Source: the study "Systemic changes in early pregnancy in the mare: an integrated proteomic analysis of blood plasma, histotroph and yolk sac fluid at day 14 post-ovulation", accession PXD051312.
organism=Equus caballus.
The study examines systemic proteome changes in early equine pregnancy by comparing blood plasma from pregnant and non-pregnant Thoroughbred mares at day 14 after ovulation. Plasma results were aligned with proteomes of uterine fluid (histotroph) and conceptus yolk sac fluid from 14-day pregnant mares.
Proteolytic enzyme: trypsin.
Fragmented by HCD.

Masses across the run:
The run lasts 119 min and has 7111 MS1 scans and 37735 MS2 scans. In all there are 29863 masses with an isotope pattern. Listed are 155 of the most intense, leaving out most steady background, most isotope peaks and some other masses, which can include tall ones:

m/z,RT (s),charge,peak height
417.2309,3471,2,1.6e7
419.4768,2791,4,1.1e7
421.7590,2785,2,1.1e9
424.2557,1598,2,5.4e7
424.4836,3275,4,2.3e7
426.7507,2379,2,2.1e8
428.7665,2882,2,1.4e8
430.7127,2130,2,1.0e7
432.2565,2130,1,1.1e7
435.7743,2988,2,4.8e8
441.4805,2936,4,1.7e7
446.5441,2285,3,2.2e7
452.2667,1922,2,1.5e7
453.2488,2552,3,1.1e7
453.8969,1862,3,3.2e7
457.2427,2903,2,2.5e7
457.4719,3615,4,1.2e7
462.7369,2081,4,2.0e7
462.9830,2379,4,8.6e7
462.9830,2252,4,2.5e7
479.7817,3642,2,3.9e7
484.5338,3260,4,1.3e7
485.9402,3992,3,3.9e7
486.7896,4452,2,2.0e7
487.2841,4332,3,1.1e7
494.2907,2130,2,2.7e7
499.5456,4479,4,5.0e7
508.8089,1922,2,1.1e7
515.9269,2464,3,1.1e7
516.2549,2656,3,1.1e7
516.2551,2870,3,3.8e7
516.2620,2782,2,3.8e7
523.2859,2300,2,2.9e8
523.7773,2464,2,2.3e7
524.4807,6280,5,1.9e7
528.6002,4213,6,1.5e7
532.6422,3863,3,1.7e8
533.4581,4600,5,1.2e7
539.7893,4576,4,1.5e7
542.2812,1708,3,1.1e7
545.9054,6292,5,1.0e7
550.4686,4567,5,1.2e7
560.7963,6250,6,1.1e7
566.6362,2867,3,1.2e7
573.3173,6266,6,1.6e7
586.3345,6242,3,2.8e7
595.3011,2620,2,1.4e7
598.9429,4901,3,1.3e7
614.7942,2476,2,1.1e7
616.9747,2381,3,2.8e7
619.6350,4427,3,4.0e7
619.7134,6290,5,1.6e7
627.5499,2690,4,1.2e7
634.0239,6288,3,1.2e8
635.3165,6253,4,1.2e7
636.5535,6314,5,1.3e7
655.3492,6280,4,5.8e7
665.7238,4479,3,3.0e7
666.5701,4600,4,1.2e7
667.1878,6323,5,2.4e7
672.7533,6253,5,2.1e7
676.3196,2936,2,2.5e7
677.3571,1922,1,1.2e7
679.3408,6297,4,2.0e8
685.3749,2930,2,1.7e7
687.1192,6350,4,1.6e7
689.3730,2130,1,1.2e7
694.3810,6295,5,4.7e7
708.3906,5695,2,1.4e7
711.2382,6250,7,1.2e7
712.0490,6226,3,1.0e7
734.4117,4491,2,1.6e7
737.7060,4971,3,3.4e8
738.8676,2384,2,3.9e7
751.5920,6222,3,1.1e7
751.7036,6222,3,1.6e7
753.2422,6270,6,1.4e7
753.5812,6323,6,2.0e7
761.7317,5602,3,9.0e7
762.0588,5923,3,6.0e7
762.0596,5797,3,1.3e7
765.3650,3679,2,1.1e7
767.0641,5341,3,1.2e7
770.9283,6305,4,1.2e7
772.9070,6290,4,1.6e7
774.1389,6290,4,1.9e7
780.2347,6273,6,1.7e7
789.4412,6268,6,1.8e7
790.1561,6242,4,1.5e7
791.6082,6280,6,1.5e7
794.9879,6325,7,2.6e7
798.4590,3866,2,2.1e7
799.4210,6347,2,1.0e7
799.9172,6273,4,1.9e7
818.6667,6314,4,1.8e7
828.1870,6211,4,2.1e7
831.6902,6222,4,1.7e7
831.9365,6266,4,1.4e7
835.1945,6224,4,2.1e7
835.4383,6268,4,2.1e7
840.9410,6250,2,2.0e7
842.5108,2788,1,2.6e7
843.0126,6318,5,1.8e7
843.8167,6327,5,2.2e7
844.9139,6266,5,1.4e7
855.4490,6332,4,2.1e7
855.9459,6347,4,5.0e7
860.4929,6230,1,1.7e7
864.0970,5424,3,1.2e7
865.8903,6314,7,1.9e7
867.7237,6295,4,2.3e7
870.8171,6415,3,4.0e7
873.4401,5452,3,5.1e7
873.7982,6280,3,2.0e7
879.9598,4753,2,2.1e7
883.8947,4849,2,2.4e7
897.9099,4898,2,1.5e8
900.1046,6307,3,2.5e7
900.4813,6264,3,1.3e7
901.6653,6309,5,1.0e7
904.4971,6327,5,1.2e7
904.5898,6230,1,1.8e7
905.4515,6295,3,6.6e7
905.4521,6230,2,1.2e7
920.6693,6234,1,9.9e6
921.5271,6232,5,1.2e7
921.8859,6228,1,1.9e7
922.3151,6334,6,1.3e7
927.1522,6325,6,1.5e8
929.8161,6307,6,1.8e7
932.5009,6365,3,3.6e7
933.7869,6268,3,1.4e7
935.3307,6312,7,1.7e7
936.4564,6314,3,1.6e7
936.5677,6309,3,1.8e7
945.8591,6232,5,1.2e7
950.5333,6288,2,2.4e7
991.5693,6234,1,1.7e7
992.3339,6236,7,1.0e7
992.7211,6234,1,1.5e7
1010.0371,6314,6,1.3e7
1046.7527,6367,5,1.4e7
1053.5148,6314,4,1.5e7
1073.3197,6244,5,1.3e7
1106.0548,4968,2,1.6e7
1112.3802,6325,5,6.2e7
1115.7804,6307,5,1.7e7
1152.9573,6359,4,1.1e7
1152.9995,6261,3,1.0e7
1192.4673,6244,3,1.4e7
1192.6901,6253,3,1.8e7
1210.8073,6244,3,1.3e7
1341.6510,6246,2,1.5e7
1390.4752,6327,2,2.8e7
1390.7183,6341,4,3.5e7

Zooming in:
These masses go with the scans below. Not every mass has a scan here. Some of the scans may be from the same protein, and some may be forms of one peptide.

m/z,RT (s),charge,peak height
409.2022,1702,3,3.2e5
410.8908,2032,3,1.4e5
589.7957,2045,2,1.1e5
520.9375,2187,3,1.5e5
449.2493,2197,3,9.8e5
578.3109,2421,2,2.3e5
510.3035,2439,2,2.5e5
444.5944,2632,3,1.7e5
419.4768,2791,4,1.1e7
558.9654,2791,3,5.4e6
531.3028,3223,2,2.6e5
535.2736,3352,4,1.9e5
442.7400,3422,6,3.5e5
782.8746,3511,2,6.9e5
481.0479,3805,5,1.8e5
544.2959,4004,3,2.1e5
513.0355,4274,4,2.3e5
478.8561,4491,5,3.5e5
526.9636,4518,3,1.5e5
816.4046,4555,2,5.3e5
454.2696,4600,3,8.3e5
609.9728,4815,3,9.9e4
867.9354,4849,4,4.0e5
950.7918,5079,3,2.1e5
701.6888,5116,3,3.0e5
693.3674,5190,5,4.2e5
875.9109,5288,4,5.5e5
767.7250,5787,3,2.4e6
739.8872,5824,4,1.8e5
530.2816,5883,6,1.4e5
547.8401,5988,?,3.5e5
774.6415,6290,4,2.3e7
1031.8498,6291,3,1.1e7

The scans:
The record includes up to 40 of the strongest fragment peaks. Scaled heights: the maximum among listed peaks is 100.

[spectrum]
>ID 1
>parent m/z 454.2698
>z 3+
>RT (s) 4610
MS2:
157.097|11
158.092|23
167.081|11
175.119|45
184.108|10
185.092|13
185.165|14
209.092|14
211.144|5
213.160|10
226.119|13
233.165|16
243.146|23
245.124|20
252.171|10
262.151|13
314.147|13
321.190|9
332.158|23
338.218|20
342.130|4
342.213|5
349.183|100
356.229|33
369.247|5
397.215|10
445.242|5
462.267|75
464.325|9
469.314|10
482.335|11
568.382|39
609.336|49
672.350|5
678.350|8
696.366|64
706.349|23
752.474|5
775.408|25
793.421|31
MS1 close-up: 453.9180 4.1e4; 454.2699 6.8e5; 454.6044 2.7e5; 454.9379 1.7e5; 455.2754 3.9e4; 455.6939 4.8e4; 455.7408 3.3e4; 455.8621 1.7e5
Proposed sequence: NKLVLPSFISSR
Match confidence: almost certain, 98%
Next best: n/a
Source protein: Methanethiol oxidase (SELENBP1, F7CI32)
Interpreted peaks:
y_1	175.119
y_2	262.151
y_3	349.183
y_4	462.267
y_5	609.336
y_6	696.366
y_7	793.421
y_7++	397.215
b_2	243.146
b_3	356.229
b_5	568.382
b_7	752.474
y_1-NH3	158.092
y_2-NH3	245.124
y_3-NH3	332.158
y_4-NH3	445.242
y_7-H2O	775.408
b_2-NH3	226.119
b_3-H2O	338.218
PS-CO internal	157.097
PS-H2O internal	167.081
PS internal	185.092
LV-CO internal	185.165
LP internal	211.144
LV internal	213.160

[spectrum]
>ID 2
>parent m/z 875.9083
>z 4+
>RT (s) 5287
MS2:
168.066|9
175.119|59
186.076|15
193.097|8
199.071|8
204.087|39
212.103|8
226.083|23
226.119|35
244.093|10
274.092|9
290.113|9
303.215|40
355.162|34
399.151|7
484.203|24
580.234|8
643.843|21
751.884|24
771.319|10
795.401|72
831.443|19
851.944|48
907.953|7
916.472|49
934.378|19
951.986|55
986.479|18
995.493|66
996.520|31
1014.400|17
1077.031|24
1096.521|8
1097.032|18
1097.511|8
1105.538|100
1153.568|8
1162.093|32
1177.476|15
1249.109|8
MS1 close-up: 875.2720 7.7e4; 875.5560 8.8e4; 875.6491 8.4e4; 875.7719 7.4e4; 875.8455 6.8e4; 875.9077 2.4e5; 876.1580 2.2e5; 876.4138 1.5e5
Proposed sequence: ENPQEEGTEYLGYSAELSSEGILGDRNEEKR picked at isotope +1
Match confidence: almost certain, 99%
Next best: n/a
Source protein: Ezrin (EZR, F7BPT4)
Interpreted peaks:
y_1	175.119
y_2	303.215
y_6	831.443
y_11++	643.843
y_13++	751.884
y_14++	795.401
y_15++	851.944
y_16++	916.472
y_17++	951.986
y_18++	995.493
y_19++	1077.031
y_20++	1105.538
y_21++	1162.093
b_2	244.093
b_9	1014.400
b_10	1177.476
y_8-NH3	986.479
y_16-NH3++	907.953
y_20-H2O++	1096.521
y_20-NH3++	1097.032
y_21-NH3++	1153.568
b_2-H2O	226.083
b_5-H2O	580.234
NP internal	212.103
PQ internal	226.119
PQE internal	355.162
PQEE internal	484.203

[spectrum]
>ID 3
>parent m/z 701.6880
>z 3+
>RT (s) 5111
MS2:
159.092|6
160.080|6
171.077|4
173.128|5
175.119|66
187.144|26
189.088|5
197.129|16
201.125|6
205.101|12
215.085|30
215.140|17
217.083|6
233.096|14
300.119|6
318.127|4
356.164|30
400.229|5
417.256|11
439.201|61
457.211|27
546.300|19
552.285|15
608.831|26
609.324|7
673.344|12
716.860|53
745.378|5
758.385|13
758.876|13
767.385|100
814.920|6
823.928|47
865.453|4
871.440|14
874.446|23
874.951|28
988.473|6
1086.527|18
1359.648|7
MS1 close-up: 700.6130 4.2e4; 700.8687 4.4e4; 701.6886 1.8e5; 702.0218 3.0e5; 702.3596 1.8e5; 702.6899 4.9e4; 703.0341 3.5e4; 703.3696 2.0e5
Proposed sequence: [Gln->pyro-Glu]-QLMTLTSELSQARDENKR
Match confidence: almost certain, 99%
Next best: n/a
Source protein: Ezrin (EZR, F7BPT4)
Interpreted peaks:
y_1	175.119
y_3	417.256
y_4	546.300
y_9++	552.285
y_10++	608.831
y_11++	673.344
y_12++	716.860
y_13++	767.385
y_14++	823.928
y_15++	874.446
b_3	356.164
b_4	457.211
b_7	758.385
y_3-NH3	400.229
y_7-NH3	871.440
y_9-NH3	1086.527
y_13-NH3++	758.876
y_14-H2O++	814.920
y_15-H2O++	865.453
b_4-H2O	439.201
a_2	197.129
TS-H2O internal	171.077
LS-CO internal	173.128
TL-CO internal	187.144
TS internal	189.088
LS internal	201.125
MT-CO internal	205.101
MT-H2O internal	215.085
TL internal	215.140
SE internal	217.083
MT internal	233.096
TSE-H2O internal	300.119
TSE internal	318.127
y_15++ isotope	874.951

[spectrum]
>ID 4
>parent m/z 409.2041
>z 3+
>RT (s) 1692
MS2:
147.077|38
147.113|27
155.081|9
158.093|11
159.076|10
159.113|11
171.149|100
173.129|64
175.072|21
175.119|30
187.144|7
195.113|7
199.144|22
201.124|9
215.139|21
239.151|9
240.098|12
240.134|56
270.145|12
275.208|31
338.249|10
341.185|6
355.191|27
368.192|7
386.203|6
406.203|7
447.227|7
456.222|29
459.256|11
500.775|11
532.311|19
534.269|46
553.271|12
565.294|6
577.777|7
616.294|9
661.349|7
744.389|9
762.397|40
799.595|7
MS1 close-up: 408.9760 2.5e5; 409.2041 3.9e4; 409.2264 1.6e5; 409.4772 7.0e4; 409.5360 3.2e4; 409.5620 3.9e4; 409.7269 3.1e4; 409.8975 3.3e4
Proposed sequence: no reliable match

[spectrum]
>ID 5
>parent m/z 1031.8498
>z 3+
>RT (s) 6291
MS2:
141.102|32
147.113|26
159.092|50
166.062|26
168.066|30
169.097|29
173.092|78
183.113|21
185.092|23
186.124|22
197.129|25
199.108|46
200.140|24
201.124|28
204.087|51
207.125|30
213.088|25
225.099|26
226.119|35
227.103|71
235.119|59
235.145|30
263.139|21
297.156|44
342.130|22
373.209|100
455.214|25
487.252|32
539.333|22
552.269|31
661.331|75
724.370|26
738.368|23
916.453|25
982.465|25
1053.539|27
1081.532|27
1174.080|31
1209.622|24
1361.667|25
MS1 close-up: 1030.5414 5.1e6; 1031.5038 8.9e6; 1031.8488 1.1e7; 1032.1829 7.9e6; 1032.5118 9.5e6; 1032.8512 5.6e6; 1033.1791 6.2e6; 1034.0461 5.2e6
Proposed sequence: FRIEDSFSVKEHLQDMGLVDLFNPEK
Match confidence: highly likely, 90%
Next best: n/a
Source protein: Antithrombin-III (SERPINC1, A0A9L0S3J2)
Interpreted peaks:
y_1	147.113
y_3	373.209
y_4	487.252
b_5	661.331
b_8	982.465
b_9	1081.532
b_10	1209.622
b_12++	738.368
b_15++	916.453
b_20++	1174.080
a_9	1053.539

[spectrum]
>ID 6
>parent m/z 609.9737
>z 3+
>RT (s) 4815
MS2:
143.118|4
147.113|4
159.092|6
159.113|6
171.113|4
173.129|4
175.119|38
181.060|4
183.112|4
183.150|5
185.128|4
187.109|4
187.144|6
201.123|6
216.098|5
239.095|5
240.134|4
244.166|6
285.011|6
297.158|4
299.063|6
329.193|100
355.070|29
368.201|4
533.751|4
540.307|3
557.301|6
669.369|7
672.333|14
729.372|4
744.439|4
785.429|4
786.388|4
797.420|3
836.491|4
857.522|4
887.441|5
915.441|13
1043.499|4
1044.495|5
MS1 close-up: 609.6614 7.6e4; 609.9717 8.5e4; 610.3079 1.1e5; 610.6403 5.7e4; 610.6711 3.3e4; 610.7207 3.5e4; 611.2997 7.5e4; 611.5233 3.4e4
Proposed sequence: MDLRVNGEQLDLDPGR
Match confidence: almost certain, 99%
Next best: n/a
Source protein: Epithelial cell adhesion molecule (EPCAM, F6R6Z6)
Interpreted peaks:
y_1	175.119
y_3	329.193
y_5	557.301
y_6	672.333
y_7	785.429
b_6	729.372
b_7	786.388
b_8	915.441
b_9	1043.499
a_8	887.441
b_9 isotope	1044.495

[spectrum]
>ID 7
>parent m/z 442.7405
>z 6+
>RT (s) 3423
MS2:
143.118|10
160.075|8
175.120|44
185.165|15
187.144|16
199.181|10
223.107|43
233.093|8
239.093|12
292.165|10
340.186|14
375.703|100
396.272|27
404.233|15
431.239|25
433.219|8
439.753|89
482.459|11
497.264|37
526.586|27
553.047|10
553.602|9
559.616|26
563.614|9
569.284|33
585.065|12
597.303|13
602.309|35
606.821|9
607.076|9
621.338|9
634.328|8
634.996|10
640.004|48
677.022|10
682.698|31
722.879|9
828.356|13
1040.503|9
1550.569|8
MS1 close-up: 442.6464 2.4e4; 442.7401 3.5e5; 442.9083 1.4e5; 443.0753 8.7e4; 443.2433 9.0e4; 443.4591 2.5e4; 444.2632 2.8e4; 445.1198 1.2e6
Proposed sequence: none found

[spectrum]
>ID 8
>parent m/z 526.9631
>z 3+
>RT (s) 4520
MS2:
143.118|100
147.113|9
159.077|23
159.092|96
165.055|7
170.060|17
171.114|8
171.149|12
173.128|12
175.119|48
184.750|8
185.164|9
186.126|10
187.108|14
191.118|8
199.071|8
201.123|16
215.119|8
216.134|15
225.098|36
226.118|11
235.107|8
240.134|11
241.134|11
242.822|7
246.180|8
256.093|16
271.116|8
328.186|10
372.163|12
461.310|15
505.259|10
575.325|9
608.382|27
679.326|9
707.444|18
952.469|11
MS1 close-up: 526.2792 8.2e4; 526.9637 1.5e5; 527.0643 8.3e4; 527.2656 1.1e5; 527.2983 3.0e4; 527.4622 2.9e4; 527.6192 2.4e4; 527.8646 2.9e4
Proposed sequence: AVTGTDVDIVFSKVK
Match confidence: almost certain, 99%
Next best: n/a
Source protein: Tubulin polymerization-promoting protein family member 3 (TPPP3, A0A9L0T629)
Interpreted peaks:
y_1	147.113
y_2	246.180
y_4	461.310
y_5	608.382
y_6	707.444
y_10++	575.325
b_2	171.114
a_2	143.118
VDI internal	328.186

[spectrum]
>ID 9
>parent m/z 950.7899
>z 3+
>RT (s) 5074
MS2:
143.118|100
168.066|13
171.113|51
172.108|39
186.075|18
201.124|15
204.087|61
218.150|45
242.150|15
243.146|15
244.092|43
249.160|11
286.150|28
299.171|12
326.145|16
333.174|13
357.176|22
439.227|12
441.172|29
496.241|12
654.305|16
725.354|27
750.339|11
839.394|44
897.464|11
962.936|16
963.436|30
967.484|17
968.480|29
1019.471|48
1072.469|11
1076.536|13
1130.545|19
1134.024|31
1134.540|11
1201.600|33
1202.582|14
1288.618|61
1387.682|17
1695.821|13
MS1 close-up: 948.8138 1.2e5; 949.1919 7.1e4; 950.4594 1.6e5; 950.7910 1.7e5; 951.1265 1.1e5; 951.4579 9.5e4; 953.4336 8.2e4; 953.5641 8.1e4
Proposed sequence: GIAGRQ[Deamidated]DILDDSGYVSAYKNAGTYDAK picked at isotope +1
Match confidence: more likely than not, 75%
Next best: GIAGRQDILDDSGYVSAYKNAGTYDAK picked at isotope +2 - less likely, 15%
The extra dalton could be deamidation or an isotope peak.
Source protein: Tubulin polymerization-promoting protein family member 3 (TPPP3, A0A9L0T629)
Interpreted peaks for the first candidate:
y_2	218.150
y_3	333.174
y_4	496.241
y_6	654.305
y_7	725.354
y_8	839.394
y_9	967.484
y_10	1130.545
y_11	1201.600
y_12	1288.618
y_13	1387.682
y_18++	962.936
y_19++	1019.471
b_2	171.113
b_3	242.150
b_4	299.171
y_2-NH3	201.124
a_2	143.118
KN internal	243.146
RQ[Deamidated] internal	286.150
y_18++ isotope	963.436
y_9 isotope	968.480

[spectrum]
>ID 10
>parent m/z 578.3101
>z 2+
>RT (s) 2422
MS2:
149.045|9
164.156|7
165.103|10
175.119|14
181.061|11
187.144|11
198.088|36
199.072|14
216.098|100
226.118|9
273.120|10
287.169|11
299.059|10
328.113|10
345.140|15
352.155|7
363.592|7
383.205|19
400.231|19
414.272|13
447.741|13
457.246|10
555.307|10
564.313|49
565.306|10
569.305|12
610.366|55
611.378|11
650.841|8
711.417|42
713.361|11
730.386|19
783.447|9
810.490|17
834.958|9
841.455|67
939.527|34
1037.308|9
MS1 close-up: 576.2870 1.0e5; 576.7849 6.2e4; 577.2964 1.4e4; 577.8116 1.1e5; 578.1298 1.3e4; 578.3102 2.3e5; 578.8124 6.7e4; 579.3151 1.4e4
Proposed sequence: SQEVTPLPQR picked at isotope +1
Match confidence: highly likely, 90%
Next best: n/a
Source protein: Envoplakin (EVPL, F6PPS7)
Interpreted peaks:
y_1	175.119
y_3	400.231
y_5	610.366
y_6	711.417
y_7	810.490
y_8	939.527
b_2	216.098
b_3	345.140
y_3-NH3	383.205
b_2-H2O	198.088
b_2-NH3	199.072
b_3-NH3	328.113
precursor-NH3++	569.305
PQ internal	226.118

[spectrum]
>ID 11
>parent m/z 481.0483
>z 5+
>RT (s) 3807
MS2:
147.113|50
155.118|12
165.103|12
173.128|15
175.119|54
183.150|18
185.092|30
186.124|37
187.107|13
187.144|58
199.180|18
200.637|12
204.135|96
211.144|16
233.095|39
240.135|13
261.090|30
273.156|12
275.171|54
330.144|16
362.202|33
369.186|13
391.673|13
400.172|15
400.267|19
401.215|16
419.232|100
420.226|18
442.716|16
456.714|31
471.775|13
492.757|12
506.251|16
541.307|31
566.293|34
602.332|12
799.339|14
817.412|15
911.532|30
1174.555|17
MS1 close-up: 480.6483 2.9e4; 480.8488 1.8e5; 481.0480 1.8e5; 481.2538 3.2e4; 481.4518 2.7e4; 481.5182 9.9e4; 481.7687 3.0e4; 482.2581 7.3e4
Proposed sequence: MEKGEHSIVYLKPSYAFGSAGK picked at isotope +2
Match confidence: almost certain, 99%
Next best: n/a
Source protein: peptidylprolyl isomerase (FKBP4, A0A3Q2HX27)
Interpreted peaks:
y_1	147.113
y_2	204.135
y_3	275.171
y_4	362.202
y_6	566.293
b_2	261.090
b_7	799.339
b_7++	400.172
b_8++	456.714
b_9++	506.251
b_10	1174.555
y_2-H2O	186.124
y_2-NH3	187.107
y_5-H2O	401.215
a_2	233.095
PS internal	185.092

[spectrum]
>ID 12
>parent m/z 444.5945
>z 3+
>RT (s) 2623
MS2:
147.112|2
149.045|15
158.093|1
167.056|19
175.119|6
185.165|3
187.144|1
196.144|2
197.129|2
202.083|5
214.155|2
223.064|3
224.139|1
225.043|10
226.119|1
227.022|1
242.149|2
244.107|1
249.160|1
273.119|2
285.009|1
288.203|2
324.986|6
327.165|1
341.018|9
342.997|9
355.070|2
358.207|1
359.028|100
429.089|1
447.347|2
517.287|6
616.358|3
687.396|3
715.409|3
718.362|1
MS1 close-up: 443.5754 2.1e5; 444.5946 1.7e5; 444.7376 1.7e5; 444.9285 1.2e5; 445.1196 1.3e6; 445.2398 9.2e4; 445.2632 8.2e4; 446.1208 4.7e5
Proposed sequence: VLQLYPSNKAAK
Match confidence: about even, 60%
Next best: n/a
Source protein: peptidylprolyl isomerase (FKBP4, A0A3Q2HX27), if the peptide is right
Interpreted peaks:
y_1	147.112
y_7	715.409
y_7++	358.207
a_2	185.165

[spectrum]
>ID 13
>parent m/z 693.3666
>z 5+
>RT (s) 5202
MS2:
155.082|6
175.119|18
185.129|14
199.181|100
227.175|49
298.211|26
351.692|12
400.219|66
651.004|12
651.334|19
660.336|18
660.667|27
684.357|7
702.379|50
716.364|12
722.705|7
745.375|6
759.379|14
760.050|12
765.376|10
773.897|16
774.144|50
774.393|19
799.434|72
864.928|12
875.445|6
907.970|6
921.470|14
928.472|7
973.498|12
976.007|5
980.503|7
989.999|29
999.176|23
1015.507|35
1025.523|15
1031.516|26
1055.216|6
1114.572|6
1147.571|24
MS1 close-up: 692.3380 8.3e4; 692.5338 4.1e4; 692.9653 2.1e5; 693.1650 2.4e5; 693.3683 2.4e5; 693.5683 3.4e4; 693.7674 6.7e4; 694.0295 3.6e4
Proposed sequence: not identified

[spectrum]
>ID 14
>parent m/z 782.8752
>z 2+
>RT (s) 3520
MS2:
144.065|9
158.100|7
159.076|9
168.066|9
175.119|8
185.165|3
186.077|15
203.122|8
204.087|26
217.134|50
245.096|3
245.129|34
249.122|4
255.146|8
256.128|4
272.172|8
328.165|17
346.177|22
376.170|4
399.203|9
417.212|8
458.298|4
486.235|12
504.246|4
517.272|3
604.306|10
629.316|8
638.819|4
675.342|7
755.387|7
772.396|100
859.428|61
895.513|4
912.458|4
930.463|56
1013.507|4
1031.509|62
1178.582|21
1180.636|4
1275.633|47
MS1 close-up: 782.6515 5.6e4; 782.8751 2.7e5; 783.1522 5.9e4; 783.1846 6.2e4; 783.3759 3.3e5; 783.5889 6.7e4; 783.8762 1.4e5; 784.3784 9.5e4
Proposed sequence: SAMPFTASPASSSAPR
Match confidence: almost certain, 99%
Next best: n/a
Source protein: PDZ and LIM domain 1 (PDLIM1, A0A9L0S3Z5)
Interpreted peaks:
y_1	175.119
y_2	272.172
y_5	517.272
y_6	604.306
y_7	675.342
y_8	772.396
y_9	859.428
y_10	930.463
y_11	1031.509
y_12	1178.582
y_13	1275.633
b_2	159.076
y_2-NH3	255.146
y_10-H2O	912.458
y_11-H2O	1013.507
y_13-H2O++	629.316
PF-CO internal	217.134
PF internal	245.129
FT internal	249.122
ASP internal	256.128
PFT-H2O internal	328.165
PFT internal	346.177
MPF internal	376.170
PFTA internal	417.212
PFTAS internal	504.246

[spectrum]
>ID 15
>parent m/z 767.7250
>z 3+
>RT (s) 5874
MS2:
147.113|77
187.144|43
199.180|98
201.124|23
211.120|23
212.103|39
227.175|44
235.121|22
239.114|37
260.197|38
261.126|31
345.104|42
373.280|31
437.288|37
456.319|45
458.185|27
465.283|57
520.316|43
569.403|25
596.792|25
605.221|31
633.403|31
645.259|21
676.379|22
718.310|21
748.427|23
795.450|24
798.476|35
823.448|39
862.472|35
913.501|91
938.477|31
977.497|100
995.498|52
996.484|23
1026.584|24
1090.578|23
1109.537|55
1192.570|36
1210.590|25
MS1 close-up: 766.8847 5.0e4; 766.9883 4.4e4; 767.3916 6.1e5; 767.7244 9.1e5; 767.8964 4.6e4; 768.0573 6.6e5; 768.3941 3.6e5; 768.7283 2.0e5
Proposed sequence: unassigned

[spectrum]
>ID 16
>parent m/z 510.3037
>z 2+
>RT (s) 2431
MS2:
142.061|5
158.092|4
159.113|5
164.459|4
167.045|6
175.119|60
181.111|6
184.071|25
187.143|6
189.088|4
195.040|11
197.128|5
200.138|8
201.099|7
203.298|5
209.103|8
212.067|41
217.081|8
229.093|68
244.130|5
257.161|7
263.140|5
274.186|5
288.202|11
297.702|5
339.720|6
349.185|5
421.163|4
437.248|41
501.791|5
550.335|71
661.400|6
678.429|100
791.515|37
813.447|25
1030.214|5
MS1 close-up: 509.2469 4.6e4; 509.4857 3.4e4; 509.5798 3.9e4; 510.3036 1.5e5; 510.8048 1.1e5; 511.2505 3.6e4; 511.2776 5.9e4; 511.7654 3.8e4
Proposed sequence: NNIKLYVR
Match confidence: almost certain, 99%
Next best: n/a
Source protein: Heat shock protein HSP 90-alpha (HSP90AA1, Q9GKX7) (or a close relative)
Interpreted peaks:
y_1	175.119
y_2	274.186
y_3	437.248
y_4	550.335
y_5	678.429
y_5++	339.720
y_6	791.515
b_2	229.093
y_1-NH3	158.092
y_2-NH3	257.161
y_5-NH3	661.400
b_2-NH3	212.067
a_2	201.099
precursor-NH3++	501.791
YV internal	263.140

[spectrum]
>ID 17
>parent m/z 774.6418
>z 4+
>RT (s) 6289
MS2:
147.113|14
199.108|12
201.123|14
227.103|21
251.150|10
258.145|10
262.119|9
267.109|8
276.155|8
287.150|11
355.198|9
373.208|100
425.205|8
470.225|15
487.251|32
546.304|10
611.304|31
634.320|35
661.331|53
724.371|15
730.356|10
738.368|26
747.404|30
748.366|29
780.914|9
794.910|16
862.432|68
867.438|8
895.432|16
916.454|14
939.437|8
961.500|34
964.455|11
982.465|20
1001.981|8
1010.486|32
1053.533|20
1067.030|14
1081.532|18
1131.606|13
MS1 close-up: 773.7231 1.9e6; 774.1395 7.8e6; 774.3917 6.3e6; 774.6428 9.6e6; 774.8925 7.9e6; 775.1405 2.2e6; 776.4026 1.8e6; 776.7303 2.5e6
Proposed sequence: FRIEDSFSVKEHLQDMGLVDLFNPEK picked at isotope +2
Match confidence: almost certain, 99%
Next best: n/a
Source protein: Antithrombin-III (SERPINC1, A0A9L0S3J2)
Interpreted peaks:
y_1	147.113
y_2	276.155
y_3	373.208
y_4	487.251
y_5	634.320
y_6	747.404
y_7	862.432
y_8	961.500
y_10	1131.606
b_4	546.304
b_5	661.331
b_6	748.366
b_7	895.432
b_8	982.465
b_9	1081.532
b_12++	738.368
b_13++	794.910
b_15++	916.454
b_15+++	611.304
b_17++	1010.486
b_18++	1067.030
y_2-H2O	258.145
y_3-H2O	355.198
y_4-NH3	470.225
b_2-NH3	287.150
b_6-H2O	730.356
b_8-H2O	964.455
a_7	867.438
a_9	1053.533
PE-CO internal	199.108
PE internal	227.103
HL internal	251.150
FN internal	262.119
EH internal	267.109

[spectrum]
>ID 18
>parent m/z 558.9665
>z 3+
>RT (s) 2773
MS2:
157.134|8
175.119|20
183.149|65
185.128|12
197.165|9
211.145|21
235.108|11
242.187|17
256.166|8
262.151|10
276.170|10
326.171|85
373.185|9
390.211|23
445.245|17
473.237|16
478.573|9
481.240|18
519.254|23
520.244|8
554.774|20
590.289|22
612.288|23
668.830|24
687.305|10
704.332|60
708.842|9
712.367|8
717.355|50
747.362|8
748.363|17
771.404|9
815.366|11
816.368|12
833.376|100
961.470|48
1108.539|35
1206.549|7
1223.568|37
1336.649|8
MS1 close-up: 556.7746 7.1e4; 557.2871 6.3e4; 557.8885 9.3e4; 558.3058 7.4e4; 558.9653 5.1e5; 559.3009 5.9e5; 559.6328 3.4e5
Proposed sequence: LKPLDFKENAEQSR
Match confidence: almost certain, 99%
Next best: n/a
Source protein: Antithrombin-III (SERPINC1, A0A9L0S3J2)
Interpreted peaks:
y_1	175.119
y_2	262.151
y_3	390.211
y_4	519.254
y_5	590.289
y_6	704.332
y_7	833.376
y_8	961.470
y_8++	481.240
y_9	1108.539
y_9++	554.774
y_10	1223.568
y_10++	612.288
y_11	1336.649
y_11++	668.830
y_12++	717.355
y_12+++	478.573
b_2	242.187
y_3-NH3	373.185
y_6-NH3	687.305
y_7-H2O	815.366
y_10-NH3	1206.549
y_12-NH3++	708.842
PL-CO internal	183.149
PL internal	211.145
FK internal	276.170
PLD internal	326.171
PLDF internal	473.237
DFKE internal	520.244

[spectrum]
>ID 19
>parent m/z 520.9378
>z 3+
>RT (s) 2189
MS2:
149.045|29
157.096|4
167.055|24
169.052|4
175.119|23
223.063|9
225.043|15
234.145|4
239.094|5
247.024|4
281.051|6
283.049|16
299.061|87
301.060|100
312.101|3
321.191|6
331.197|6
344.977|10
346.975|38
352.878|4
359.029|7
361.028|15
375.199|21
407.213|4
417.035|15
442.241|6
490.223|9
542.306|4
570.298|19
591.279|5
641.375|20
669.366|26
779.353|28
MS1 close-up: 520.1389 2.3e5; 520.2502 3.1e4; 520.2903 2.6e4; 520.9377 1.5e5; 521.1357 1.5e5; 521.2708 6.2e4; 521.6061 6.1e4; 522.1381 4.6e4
Proposed sequence: VADRQVISTTDAER
Match confidence: almost certain, 99%
Next best: n/a
Source protein: Phosphoacetylglucosamine mutase (PGM3, A0A9L0T763)
Interpreted peaks:
y_1	175.119
y_3	375.199
y_4	490.223
y_5	591.279
y_7	779.353
b_4	442.241
b_5	570.298
b_6	669.366
a_5	542.306
a_6	641.375

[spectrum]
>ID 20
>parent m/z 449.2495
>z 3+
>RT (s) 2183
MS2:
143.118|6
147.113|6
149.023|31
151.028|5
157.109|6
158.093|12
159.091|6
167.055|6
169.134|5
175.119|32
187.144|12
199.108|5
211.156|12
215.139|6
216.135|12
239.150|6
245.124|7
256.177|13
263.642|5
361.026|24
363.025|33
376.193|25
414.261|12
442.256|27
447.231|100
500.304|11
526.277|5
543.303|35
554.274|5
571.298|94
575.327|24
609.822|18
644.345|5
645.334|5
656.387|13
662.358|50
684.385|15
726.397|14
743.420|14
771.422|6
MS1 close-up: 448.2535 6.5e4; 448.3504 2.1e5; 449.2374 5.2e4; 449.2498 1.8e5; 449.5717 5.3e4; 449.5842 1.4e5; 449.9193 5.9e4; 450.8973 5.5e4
Proposed sequence: RVWELSKANSR
Match confidence: almost certain, 99%
Next best: n/a
Source protein: Antithrombin-III (SERPINC1, A0A9L0S3J2)
Interpreted peaks:
y_1	175.119
y_3	376.193
y_4	447.231
y_5	575.327
y_6	662.358
b_2	256.177
b_3	442.256
b_4	571.298
b_5	684.385
b_6	771.422
y_1-H2O	157.109
y_1-NH3	158.093
y_2-NH3	245.124
y_6-H2O	644.345
y_6-NH3	645.334
b_2-NH3	239.150
b_4-NH3	554.274
a_3	414.261
a_4	543.303
a_5	656.387
a_6	743.420
SK internal	216.135
imm W	159.091

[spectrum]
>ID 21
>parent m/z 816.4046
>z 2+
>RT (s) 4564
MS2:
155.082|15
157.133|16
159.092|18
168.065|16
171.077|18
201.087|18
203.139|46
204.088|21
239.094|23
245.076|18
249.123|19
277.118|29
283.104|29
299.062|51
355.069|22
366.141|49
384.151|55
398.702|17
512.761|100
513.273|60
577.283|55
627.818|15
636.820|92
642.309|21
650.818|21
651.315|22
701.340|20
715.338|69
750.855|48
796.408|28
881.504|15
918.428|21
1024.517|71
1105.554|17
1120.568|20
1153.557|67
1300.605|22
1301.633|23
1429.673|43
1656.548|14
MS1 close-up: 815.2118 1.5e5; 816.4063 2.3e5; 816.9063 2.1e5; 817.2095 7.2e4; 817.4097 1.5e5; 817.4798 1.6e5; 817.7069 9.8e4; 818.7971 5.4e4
Proposed sequence: [Gln->pyro-Glu]-QGNTKQRIDEFEAL
Match confidence: almost certain, 99%
Next best: n/a
Source protein: Ezrin (EZR, F7BPT4)
Interpreted peaks:
y_2	203.139
y_9	1120.568
b_3	283.104
b_4	384.151
b_7	796.408
b_7++	398.702
b_9	1024.517
b_9++	512.761
b_10	1153.557
b_10++	577.283
b_11++	650.818
b_12	1429.673
b_12++	715.338
b_13++	750.855
b_4-H2O	366.141
b_11-NH3++	642.309
EA internal	201.087
DE internal	245.076
EF-CO internal	249.123
EF internal	277.118
b_11++ isotope	651.315

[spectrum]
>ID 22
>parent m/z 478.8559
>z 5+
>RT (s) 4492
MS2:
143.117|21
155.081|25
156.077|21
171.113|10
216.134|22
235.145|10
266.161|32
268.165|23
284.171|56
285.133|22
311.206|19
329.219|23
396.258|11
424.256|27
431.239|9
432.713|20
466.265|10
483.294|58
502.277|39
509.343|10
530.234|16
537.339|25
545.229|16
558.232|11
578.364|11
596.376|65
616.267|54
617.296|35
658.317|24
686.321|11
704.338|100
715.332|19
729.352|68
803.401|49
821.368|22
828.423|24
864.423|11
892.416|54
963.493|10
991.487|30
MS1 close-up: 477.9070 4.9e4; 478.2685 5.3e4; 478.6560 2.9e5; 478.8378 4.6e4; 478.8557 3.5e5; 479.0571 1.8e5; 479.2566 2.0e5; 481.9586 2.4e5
Proposed sequence: SKLPGIVAEGRSDLYVSDAFHK picked at isotope +1
Match confidence: highly likely, 90%
Next best: n/a
Source protein: Antithrombin-III (SERPINC1, A0A9L0S3J2)
Interpreted peaks:
y_2	284.171
y_3	431.239
y_4	502.277
y_5	617.296
y_6	704.338
y_7	803.401
b_2	216.134
b_3	329.219
b_5	483.294
b_6	596.376
y_2-H2O	266.161
y_6-H2O	686.321
b_3-H2O	311.206
b_5-NH3	466.265
b_6-H2O	578.364
GI-CO internal	143.117
PG internal	155.081
GI internal	171.113
LPG internal	268.165
FH internal	285.133
KLPG internal	396.258

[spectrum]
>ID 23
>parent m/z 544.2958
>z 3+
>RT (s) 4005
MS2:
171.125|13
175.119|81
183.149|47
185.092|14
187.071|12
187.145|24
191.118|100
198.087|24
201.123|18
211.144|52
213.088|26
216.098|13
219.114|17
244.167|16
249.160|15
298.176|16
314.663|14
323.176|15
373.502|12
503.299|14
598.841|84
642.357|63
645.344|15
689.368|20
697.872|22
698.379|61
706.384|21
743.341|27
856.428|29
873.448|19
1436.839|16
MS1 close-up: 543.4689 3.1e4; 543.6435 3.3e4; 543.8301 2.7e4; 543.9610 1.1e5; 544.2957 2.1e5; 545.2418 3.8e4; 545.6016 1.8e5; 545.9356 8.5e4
Proposed sequence: no peptide assigned

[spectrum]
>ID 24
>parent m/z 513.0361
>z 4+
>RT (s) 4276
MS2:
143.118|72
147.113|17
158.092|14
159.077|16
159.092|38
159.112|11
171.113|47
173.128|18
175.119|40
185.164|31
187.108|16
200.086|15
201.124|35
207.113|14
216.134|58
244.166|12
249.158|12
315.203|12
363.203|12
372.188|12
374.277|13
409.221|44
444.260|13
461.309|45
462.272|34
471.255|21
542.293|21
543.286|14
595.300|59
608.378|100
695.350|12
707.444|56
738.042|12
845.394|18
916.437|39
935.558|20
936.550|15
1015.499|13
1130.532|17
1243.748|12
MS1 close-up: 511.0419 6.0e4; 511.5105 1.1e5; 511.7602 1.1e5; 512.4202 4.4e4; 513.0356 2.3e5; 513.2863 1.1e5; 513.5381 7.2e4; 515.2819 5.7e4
Relative to scan 8, this peptide measures about 470.25 Da heavier. The peaks in common include scan 8's y_1, y_4, y_5 and y_6.
Proposed sequence: VADGKAVTGTDVDIVFSKVK
Match confidence: almost certain, 99%
Next best: n/a
Source protein: Tubulin polymerization-promoting protein family member 3 (TPPP3, A0A9L0T629)
Interpreted peaks:
y_1	147.113
y_3	374.277
y_4	461.309
y_5	608.378
y_6	707.444
y_8	935.558
b_2	171.113
b_5	471.255
b_6	542.293
b_11	1015.499
a_2	143.118
SKV internal	315.203
FSK internal	363.203
ADGK internal	372.188
VFSK internal	462.272

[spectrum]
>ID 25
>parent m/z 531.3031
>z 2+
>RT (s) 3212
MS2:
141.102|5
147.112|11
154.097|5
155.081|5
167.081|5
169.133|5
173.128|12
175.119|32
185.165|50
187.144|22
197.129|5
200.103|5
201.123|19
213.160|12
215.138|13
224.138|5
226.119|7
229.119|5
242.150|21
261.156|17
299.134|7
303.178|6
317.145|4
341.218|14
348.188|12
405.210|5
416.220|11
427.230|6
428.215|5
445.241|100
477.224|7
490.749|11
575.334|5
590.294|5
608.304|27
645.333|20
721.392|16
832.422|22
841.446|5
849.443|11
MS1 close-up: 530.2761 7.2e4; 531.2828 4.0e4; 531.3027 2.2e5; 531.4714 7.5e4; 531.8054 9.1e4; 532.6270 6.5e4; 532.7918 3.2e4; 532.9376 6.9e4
Proposed sequence: VLQLYPSNK
Match confidence: almost certain, 99%
Next best: n/a
Source protein: peptidylprolyl isomerase (FKBP4, A0A3Q2HX27)
Interpreted peaks:
y_1	147.112
y_2	261.156
y_3	348.188
y_4	445.241
y_5	608.304
y_6	721.392
y_7	849.443
b_2	213.160
b_3	341.218
y_4-H2O	427.230
y_4-NH3	428.215
y_5-H2O	590.294
y_7-NH3	832.422
y_7-H2O++	416.220
a_2	185.165
LQ internal	242.150
PSN internal	299.134
QLY internal	405.210

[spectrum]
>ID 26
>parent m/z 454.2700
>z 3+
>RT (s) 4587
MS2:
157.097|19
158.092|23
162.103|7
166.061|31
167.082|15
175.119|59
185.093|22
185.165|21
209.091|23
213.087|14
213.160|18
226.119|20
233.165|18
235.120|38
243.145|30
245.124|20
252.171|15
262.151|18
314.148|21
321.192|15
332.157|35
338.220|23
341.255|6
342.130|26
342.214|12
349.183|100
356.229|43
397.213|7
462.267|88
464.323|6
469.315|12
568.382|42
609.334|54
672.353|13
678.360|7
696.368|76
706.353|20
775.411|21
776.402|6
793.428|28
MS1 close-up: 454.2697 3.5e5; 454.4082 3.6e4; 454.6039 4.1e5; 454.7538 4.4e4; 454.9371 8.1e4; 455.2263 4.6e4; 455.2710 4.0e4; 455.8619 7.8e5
The same precursor as scan 1 and at about the same time. The peaks in common include scan 1's y_1, y_2, y_3, y_4, y_5, y_6, y_7 and y_7++.
Proposed sequence: NKLVLPSFISSR
Match confidence: almost certain, 98%
Next best: n/a
Source protein: Methanethiol oxidase (SELENBP1, F7CI32)
Interpreted peaks:
y_1	175.119
y_2	262.151
y_3	349.183
y_4	462.267
y_5	609.334
y_6	696.368
y_7	793.428
y_7++	397.213
b_2	243.145
b_3	356.229
b_5	568.382
y_1-NH3	158.092
y_2-NH3	245.124
y_3-NH3	332.157
y_6-H2O	678.360
y_7-H2O	775.411
b_2-NH3	226.119
b_3-H2O	338.220
PS-CO internal	157.097
PS-H2O internal	167.082
PS internal	185.093
LV-CO internal	185.165
LV internal	213.160
KLV internal	341.255

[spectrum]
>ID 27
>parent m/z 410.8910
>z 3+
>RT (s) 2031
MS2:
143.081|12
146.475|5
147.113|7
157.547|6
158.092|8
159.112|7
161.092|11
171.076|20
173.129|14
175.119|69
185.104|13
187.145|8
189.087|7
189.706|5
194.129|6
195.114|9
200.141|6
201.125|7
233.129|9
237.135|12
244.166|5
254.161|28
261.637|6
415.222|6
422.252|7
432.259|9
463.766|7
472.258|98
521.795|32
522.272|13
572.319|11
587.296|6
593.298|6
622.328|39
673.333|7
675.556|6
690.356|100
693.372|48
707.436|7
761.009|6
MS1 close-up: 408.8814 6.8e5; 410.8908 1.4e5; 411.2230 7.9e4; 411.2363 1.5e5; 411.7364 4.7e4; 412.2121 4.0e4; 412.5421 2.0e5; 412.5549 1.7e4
Proposed sequence: STVPRPAPYSR
Match confidence: almost certain, 99%
Next best: n/a
Source protein: Rab3 GTPase-activating protein catalytic subunit (RAB3GAP1, A0A3Q2IIA2)
Interpreted peaks:
y_1	175.119
y_4	522.272
y_4++	261.637
y_5	593.298
y_6	690.356
y_8++	472.258
y_9++	521.795
y_10++	572.319
b_2	189.087
y_1-NH3	158.092
y_6-NH3	673.333
y_7-NH3++	415.222
b_2-H2O	171.076
a_2	161.092
TV-CO internal	173.129
TV internal	201.125
PR internal	254.161
PRPA internal	422.252

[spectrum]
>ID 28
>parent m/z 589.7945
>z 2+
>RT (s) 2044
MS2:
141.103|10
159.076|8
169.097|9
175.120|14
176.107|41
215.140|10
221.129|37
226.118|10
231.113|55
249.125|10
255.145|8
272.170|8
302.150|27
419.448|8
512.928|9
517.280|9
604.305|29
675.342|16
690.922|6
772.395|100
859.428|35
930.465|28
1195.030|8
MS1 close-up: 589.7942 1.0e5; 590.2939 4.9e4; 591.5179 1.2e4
Relative to scan 14, this peptide measures about 386.16 Da lighter. Recurring here: that scan's y_1, y_2, y_6, y_7, y_8, y_9 and y_10.
Proposed sequence: FTASPASSSAPR
Match confidence: almost certain, 99%
Next best: n/a
Source protein: PDZ and LIM domain 1 (PDLIM1, A0A9L0S3Z5)
Interpreted peaks:
y_1	175.120
y_2	272.170
y_6	604.305
y_7	675.342
y_8	772.395
y_9	859.428
y_10	930.465
b_2	249.125
y_2-NH3	255.145
b_2-H2O	231.113
b_3-H2O	302.150
a_2	221.129
PA-CO internal	141.103
AS internal	159.076
PA internal	169.097

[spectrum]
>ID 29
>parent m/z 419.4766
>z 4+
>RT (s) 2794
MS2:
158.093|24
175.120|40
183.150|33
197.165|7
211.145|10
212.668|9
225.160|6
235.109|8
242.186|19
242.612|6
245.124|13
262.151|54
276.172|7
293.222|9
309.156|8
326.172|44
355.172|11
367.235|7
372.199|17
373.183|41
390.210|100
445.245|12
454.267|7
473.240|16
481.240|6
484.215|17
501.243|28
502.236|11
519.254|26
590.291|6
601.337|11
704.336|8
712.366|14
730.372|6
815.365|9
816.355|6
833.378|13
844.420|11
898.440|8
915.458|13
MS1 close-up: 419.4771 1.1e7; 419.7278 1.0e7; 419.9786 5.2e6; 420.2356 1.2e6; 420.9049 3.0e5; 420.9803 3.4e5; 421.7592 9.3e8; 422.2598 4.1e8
The same neutral mass as scan 18, at another charge and at about the same time. Shared peaks include scan 18's y_1, y_2, y_3, y_4, y_5, y_6, y_7 and y_8++.
Proposed sequence: LKPLDFKENAEQSR
Match confidence: almost certain, 99%
Next best: n/a
Source protein: Antithrombin-III (SERPINC1, A0A9L0S3J2)
Interpreted peaks:
y_1	175.120
y_2	262.151
y_3	390.210
y_4	519.254
y_5	590.291
y_6	704.336
y_7	833.378
y_8++	481.240
b_2	242.186
y_1-NH3	158.093
y_2-NH3	245.124
y_3-H2O	372.199
y_3-NH3	373.183
y_4-H2O	501.243
y_7-H2O	815.365
y_7-NH3	816.355
b_2-NH3	225.160
PL-CO internal	183.150
PL internal	211.145
FK internal	276.172
PLD internal	326.172
KPLD internal	454.267
PLDF internal	473.240
PLDFK internal	601.337

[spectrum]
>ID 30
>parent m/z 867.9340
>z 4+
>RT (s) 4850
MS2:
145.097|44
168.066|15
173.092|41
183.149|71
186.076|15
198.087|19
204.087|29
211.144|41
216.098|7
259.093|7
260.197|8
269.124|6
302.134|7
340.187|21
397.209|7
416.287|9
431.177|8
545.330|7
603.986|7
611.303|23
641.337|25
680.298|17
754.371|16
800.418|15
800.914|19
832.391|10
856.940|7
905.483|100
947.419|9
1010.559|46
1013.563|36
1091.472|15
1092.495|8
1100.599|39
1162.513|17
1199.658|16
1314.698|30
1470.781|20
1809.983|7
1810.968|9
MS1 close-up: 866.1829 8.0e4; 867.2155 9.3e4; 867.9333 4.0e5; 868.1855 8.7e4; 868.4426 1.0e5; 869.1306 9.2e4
Proposed sequence: TAEEMKAADSGAQSAPLPLEGVDVSPKQDEGVLK picked at isotope +1
Match confidence: highly likely, 90%
Next best: TAEEMKAADSGAQ[Deamidated]SAPLPLEGVDVSPKQDEGVLK - less likely, 10%
The extra dalton could be deamidation or an isotope peak.
Source protein: peptidylprolyl isomerase (FKBP4, A0A3Q2HX27)
Interpreted peaks for the first candidate:
y_2	260.197
y_4	416.287
y_5	545.330
y_9	1013.563
y_10	1100.599
y_11	1199.658
y_12	1314.698
y_14	1470.781
y_15++	800.418
y_17	1809.983
y_17++	905.483
y_17+++	603.986
y_19++	1010.559
b_2	173.092
b_3	302.134
b_4	431.177
b_8	832.391
b_9	947.419
b_11	1091.472
b_12	1162.513
b_14-H2O++	680.298
a_2	145.097
PL-CO internal	183.149
QS-H2O internal	198.087
PL internal	211.144
QS internal	216.098
EE internal	259.093
PLE internal	340.187
PLEG internal	397.209
PLEGVD internal	611.303
y_15++ isotope	800.914

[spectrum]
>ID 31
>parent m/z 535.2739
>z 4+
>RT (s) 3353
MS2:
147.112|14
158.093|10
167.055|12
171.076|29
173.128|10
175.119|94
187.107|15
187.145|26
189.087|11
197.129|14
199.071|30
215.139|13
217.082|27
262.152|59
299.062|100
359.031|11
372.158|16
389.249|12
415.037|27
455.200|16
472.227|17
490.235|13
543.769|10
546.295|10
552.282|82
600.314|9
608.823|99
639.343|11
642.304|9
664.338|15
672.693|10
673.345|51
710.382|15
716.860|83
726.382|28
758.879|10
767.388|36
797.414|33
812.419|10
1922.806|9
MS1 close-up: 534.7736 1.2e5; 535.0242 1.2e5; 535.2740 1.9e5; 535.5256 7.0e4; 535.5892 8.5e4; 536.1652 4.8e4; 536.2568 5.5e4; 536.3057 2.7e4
Proposed sequence: QLM[Oxidation]TLTSELSQARDENKR picked at isotope +2
Match confidence: highly likely, 90%
Next best: n/a
Source protein: Ezrin (EZR, F7BPT4)
Interpreted peaks:
y_1	175.119
y_4	546.295
y_9++	552.282
y_10++	608.823
y_11++	673.345
y_12++	716.860
y_13++	767.388
b_4	490.235
y_1-NH3	158.093
y_9-NH3++	543.769
y_10-NH3++	600.314
y_11-H2O++	664.338
b_3-NH3	372.158
b_4-H2O	472.227
TS-H2O internal	171.076
TL-CO internal	187.145
TS internal	189.087
TL-H2O internal	197.129
SE-H2O internal	199.071
TL internal	215.139
SE internal	217.082

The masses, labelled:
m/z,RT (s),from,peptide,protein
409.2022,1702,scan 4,unlabelled,-
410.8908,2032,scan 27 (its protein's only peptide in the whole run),STVPRPAPYSR,RAB3GAP1 (rests on one peptide)
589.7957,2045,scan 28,FTASPASSSAPR,PDLIM1
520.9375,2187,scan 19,VADRQVISTTDAER,PGM3
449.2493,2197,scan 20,RVWELSKANSR,SERPINC1
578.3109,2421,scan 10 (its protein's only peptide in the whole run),SQEVTPLPQR picked at isotope +1,EVPL (rests on one peptide)
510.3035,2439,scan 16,NNIKLYVR,HSP90AA1 (or a close relative)
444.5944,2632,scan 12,VLQLYPSNKAAK (uncertain),"FKBP4, if the peptide is right"
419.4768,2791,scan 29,LKPLDFKENAEQSR,SERPINC1
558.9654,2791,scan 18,LKPLDFKENAEQSR,SERPINC1
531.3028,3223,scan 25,VLQLYPSNK,FKBP4
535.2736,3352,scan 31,QLM[Oxidation]TLTSELSQARDENKR picked at isotope +2,EZR
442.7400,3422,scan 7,unlabelled,-
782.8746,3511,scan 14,SAMPFTASPASSSAPR,PDLIM1
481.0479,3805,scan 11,MEKGEHSIVYLKPSYAFGSAGK picked at isotope +2,FKBP4
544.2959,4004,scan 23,unlabelled,-
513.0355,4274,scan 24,VADGKAVTGTDVDIVFSKVK,TPPP3
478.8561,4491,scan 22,SKLPGIVAEGRSDLYVSDAFHK picked at isotope +1,SERPINC1
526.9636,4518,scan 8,AVTGTDVDIVFSKVK,TPPP3
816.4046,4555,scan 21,[Gln->pyro-Glu]-QGNTKQRIDEFEAL,EZR
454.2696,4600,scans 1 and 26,NKLVLPSFISSR,SELENBP1
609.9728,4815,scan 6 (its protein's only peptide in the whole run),MDLRVNGEQLDLDPGR,EPCAM (rests on one peptide)
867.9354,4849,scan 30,TAEEMKAADSGAQSAPLPLEGVDVSPKQDEGVLK picked at isotope +1,FKBP4
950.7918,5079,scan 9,GIAGRQ[Deamidated]DILDDSGYVSAYKNAGTYDAK picked at isotope +1 (uncertain),TPPP3
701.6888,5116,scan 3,[Gln->pyro-Glu]-QLMTLTSELSQARDENKR,EZR
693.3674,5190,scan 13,unlabelled,-
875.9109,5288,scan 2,ENPQEEGTEYLGYSAELSSEGILGDRNEEKR picked at isotope +1,EZR
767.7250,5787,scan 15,unlabelled,-
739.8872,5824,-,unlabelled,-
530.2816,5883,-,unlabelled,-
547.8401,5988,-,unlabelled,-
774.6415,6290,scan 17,FRIEDSFSVKEHLQDMGLVDLFNPEK picked at isotope +2,SERPINC1
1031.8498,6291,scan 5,FRIEDSFSVKEHLQDMGLVDLFNPEK,SERPINC1

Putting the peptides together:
- Scans 2, 3, 21 and 31: 3 peptides of Ezrin (EZR, F7BPT4). These scans cover residues 565-595, 608-625 and 651-664 of its 664 residues.
- Scans 5, 17, 18, 20, 22 and 29: 4 peptides of Antithrombin-III (SERPINC1, A0A9L0S3J2). These scans cover residues 141-151, 264-277 and 417-464 of its 524 residues.
- Scans 8, 9 and 24: 3 peptides of Tubulin polymerization-promoting protein family member 3 (TPPP3, A0A9L0T629). These scans cover residues 98-117 and 201-227 of its 230 residues.
- Scans 11, 25 and 30: 3 peptides of peptidylprolyl isomerase (FKBP4, A0A3Q2HX27). These scans cover residues 2-35, 211-232 and 379-387 of its 463 residues. Scan 12 may belong here too.
- Scans 14 and 28: 2 peptides of PDZ and LIM domain 1 (PDLIM1, A0A9L0S3Z5). These scans cover residues 97-112 of its 303 residues.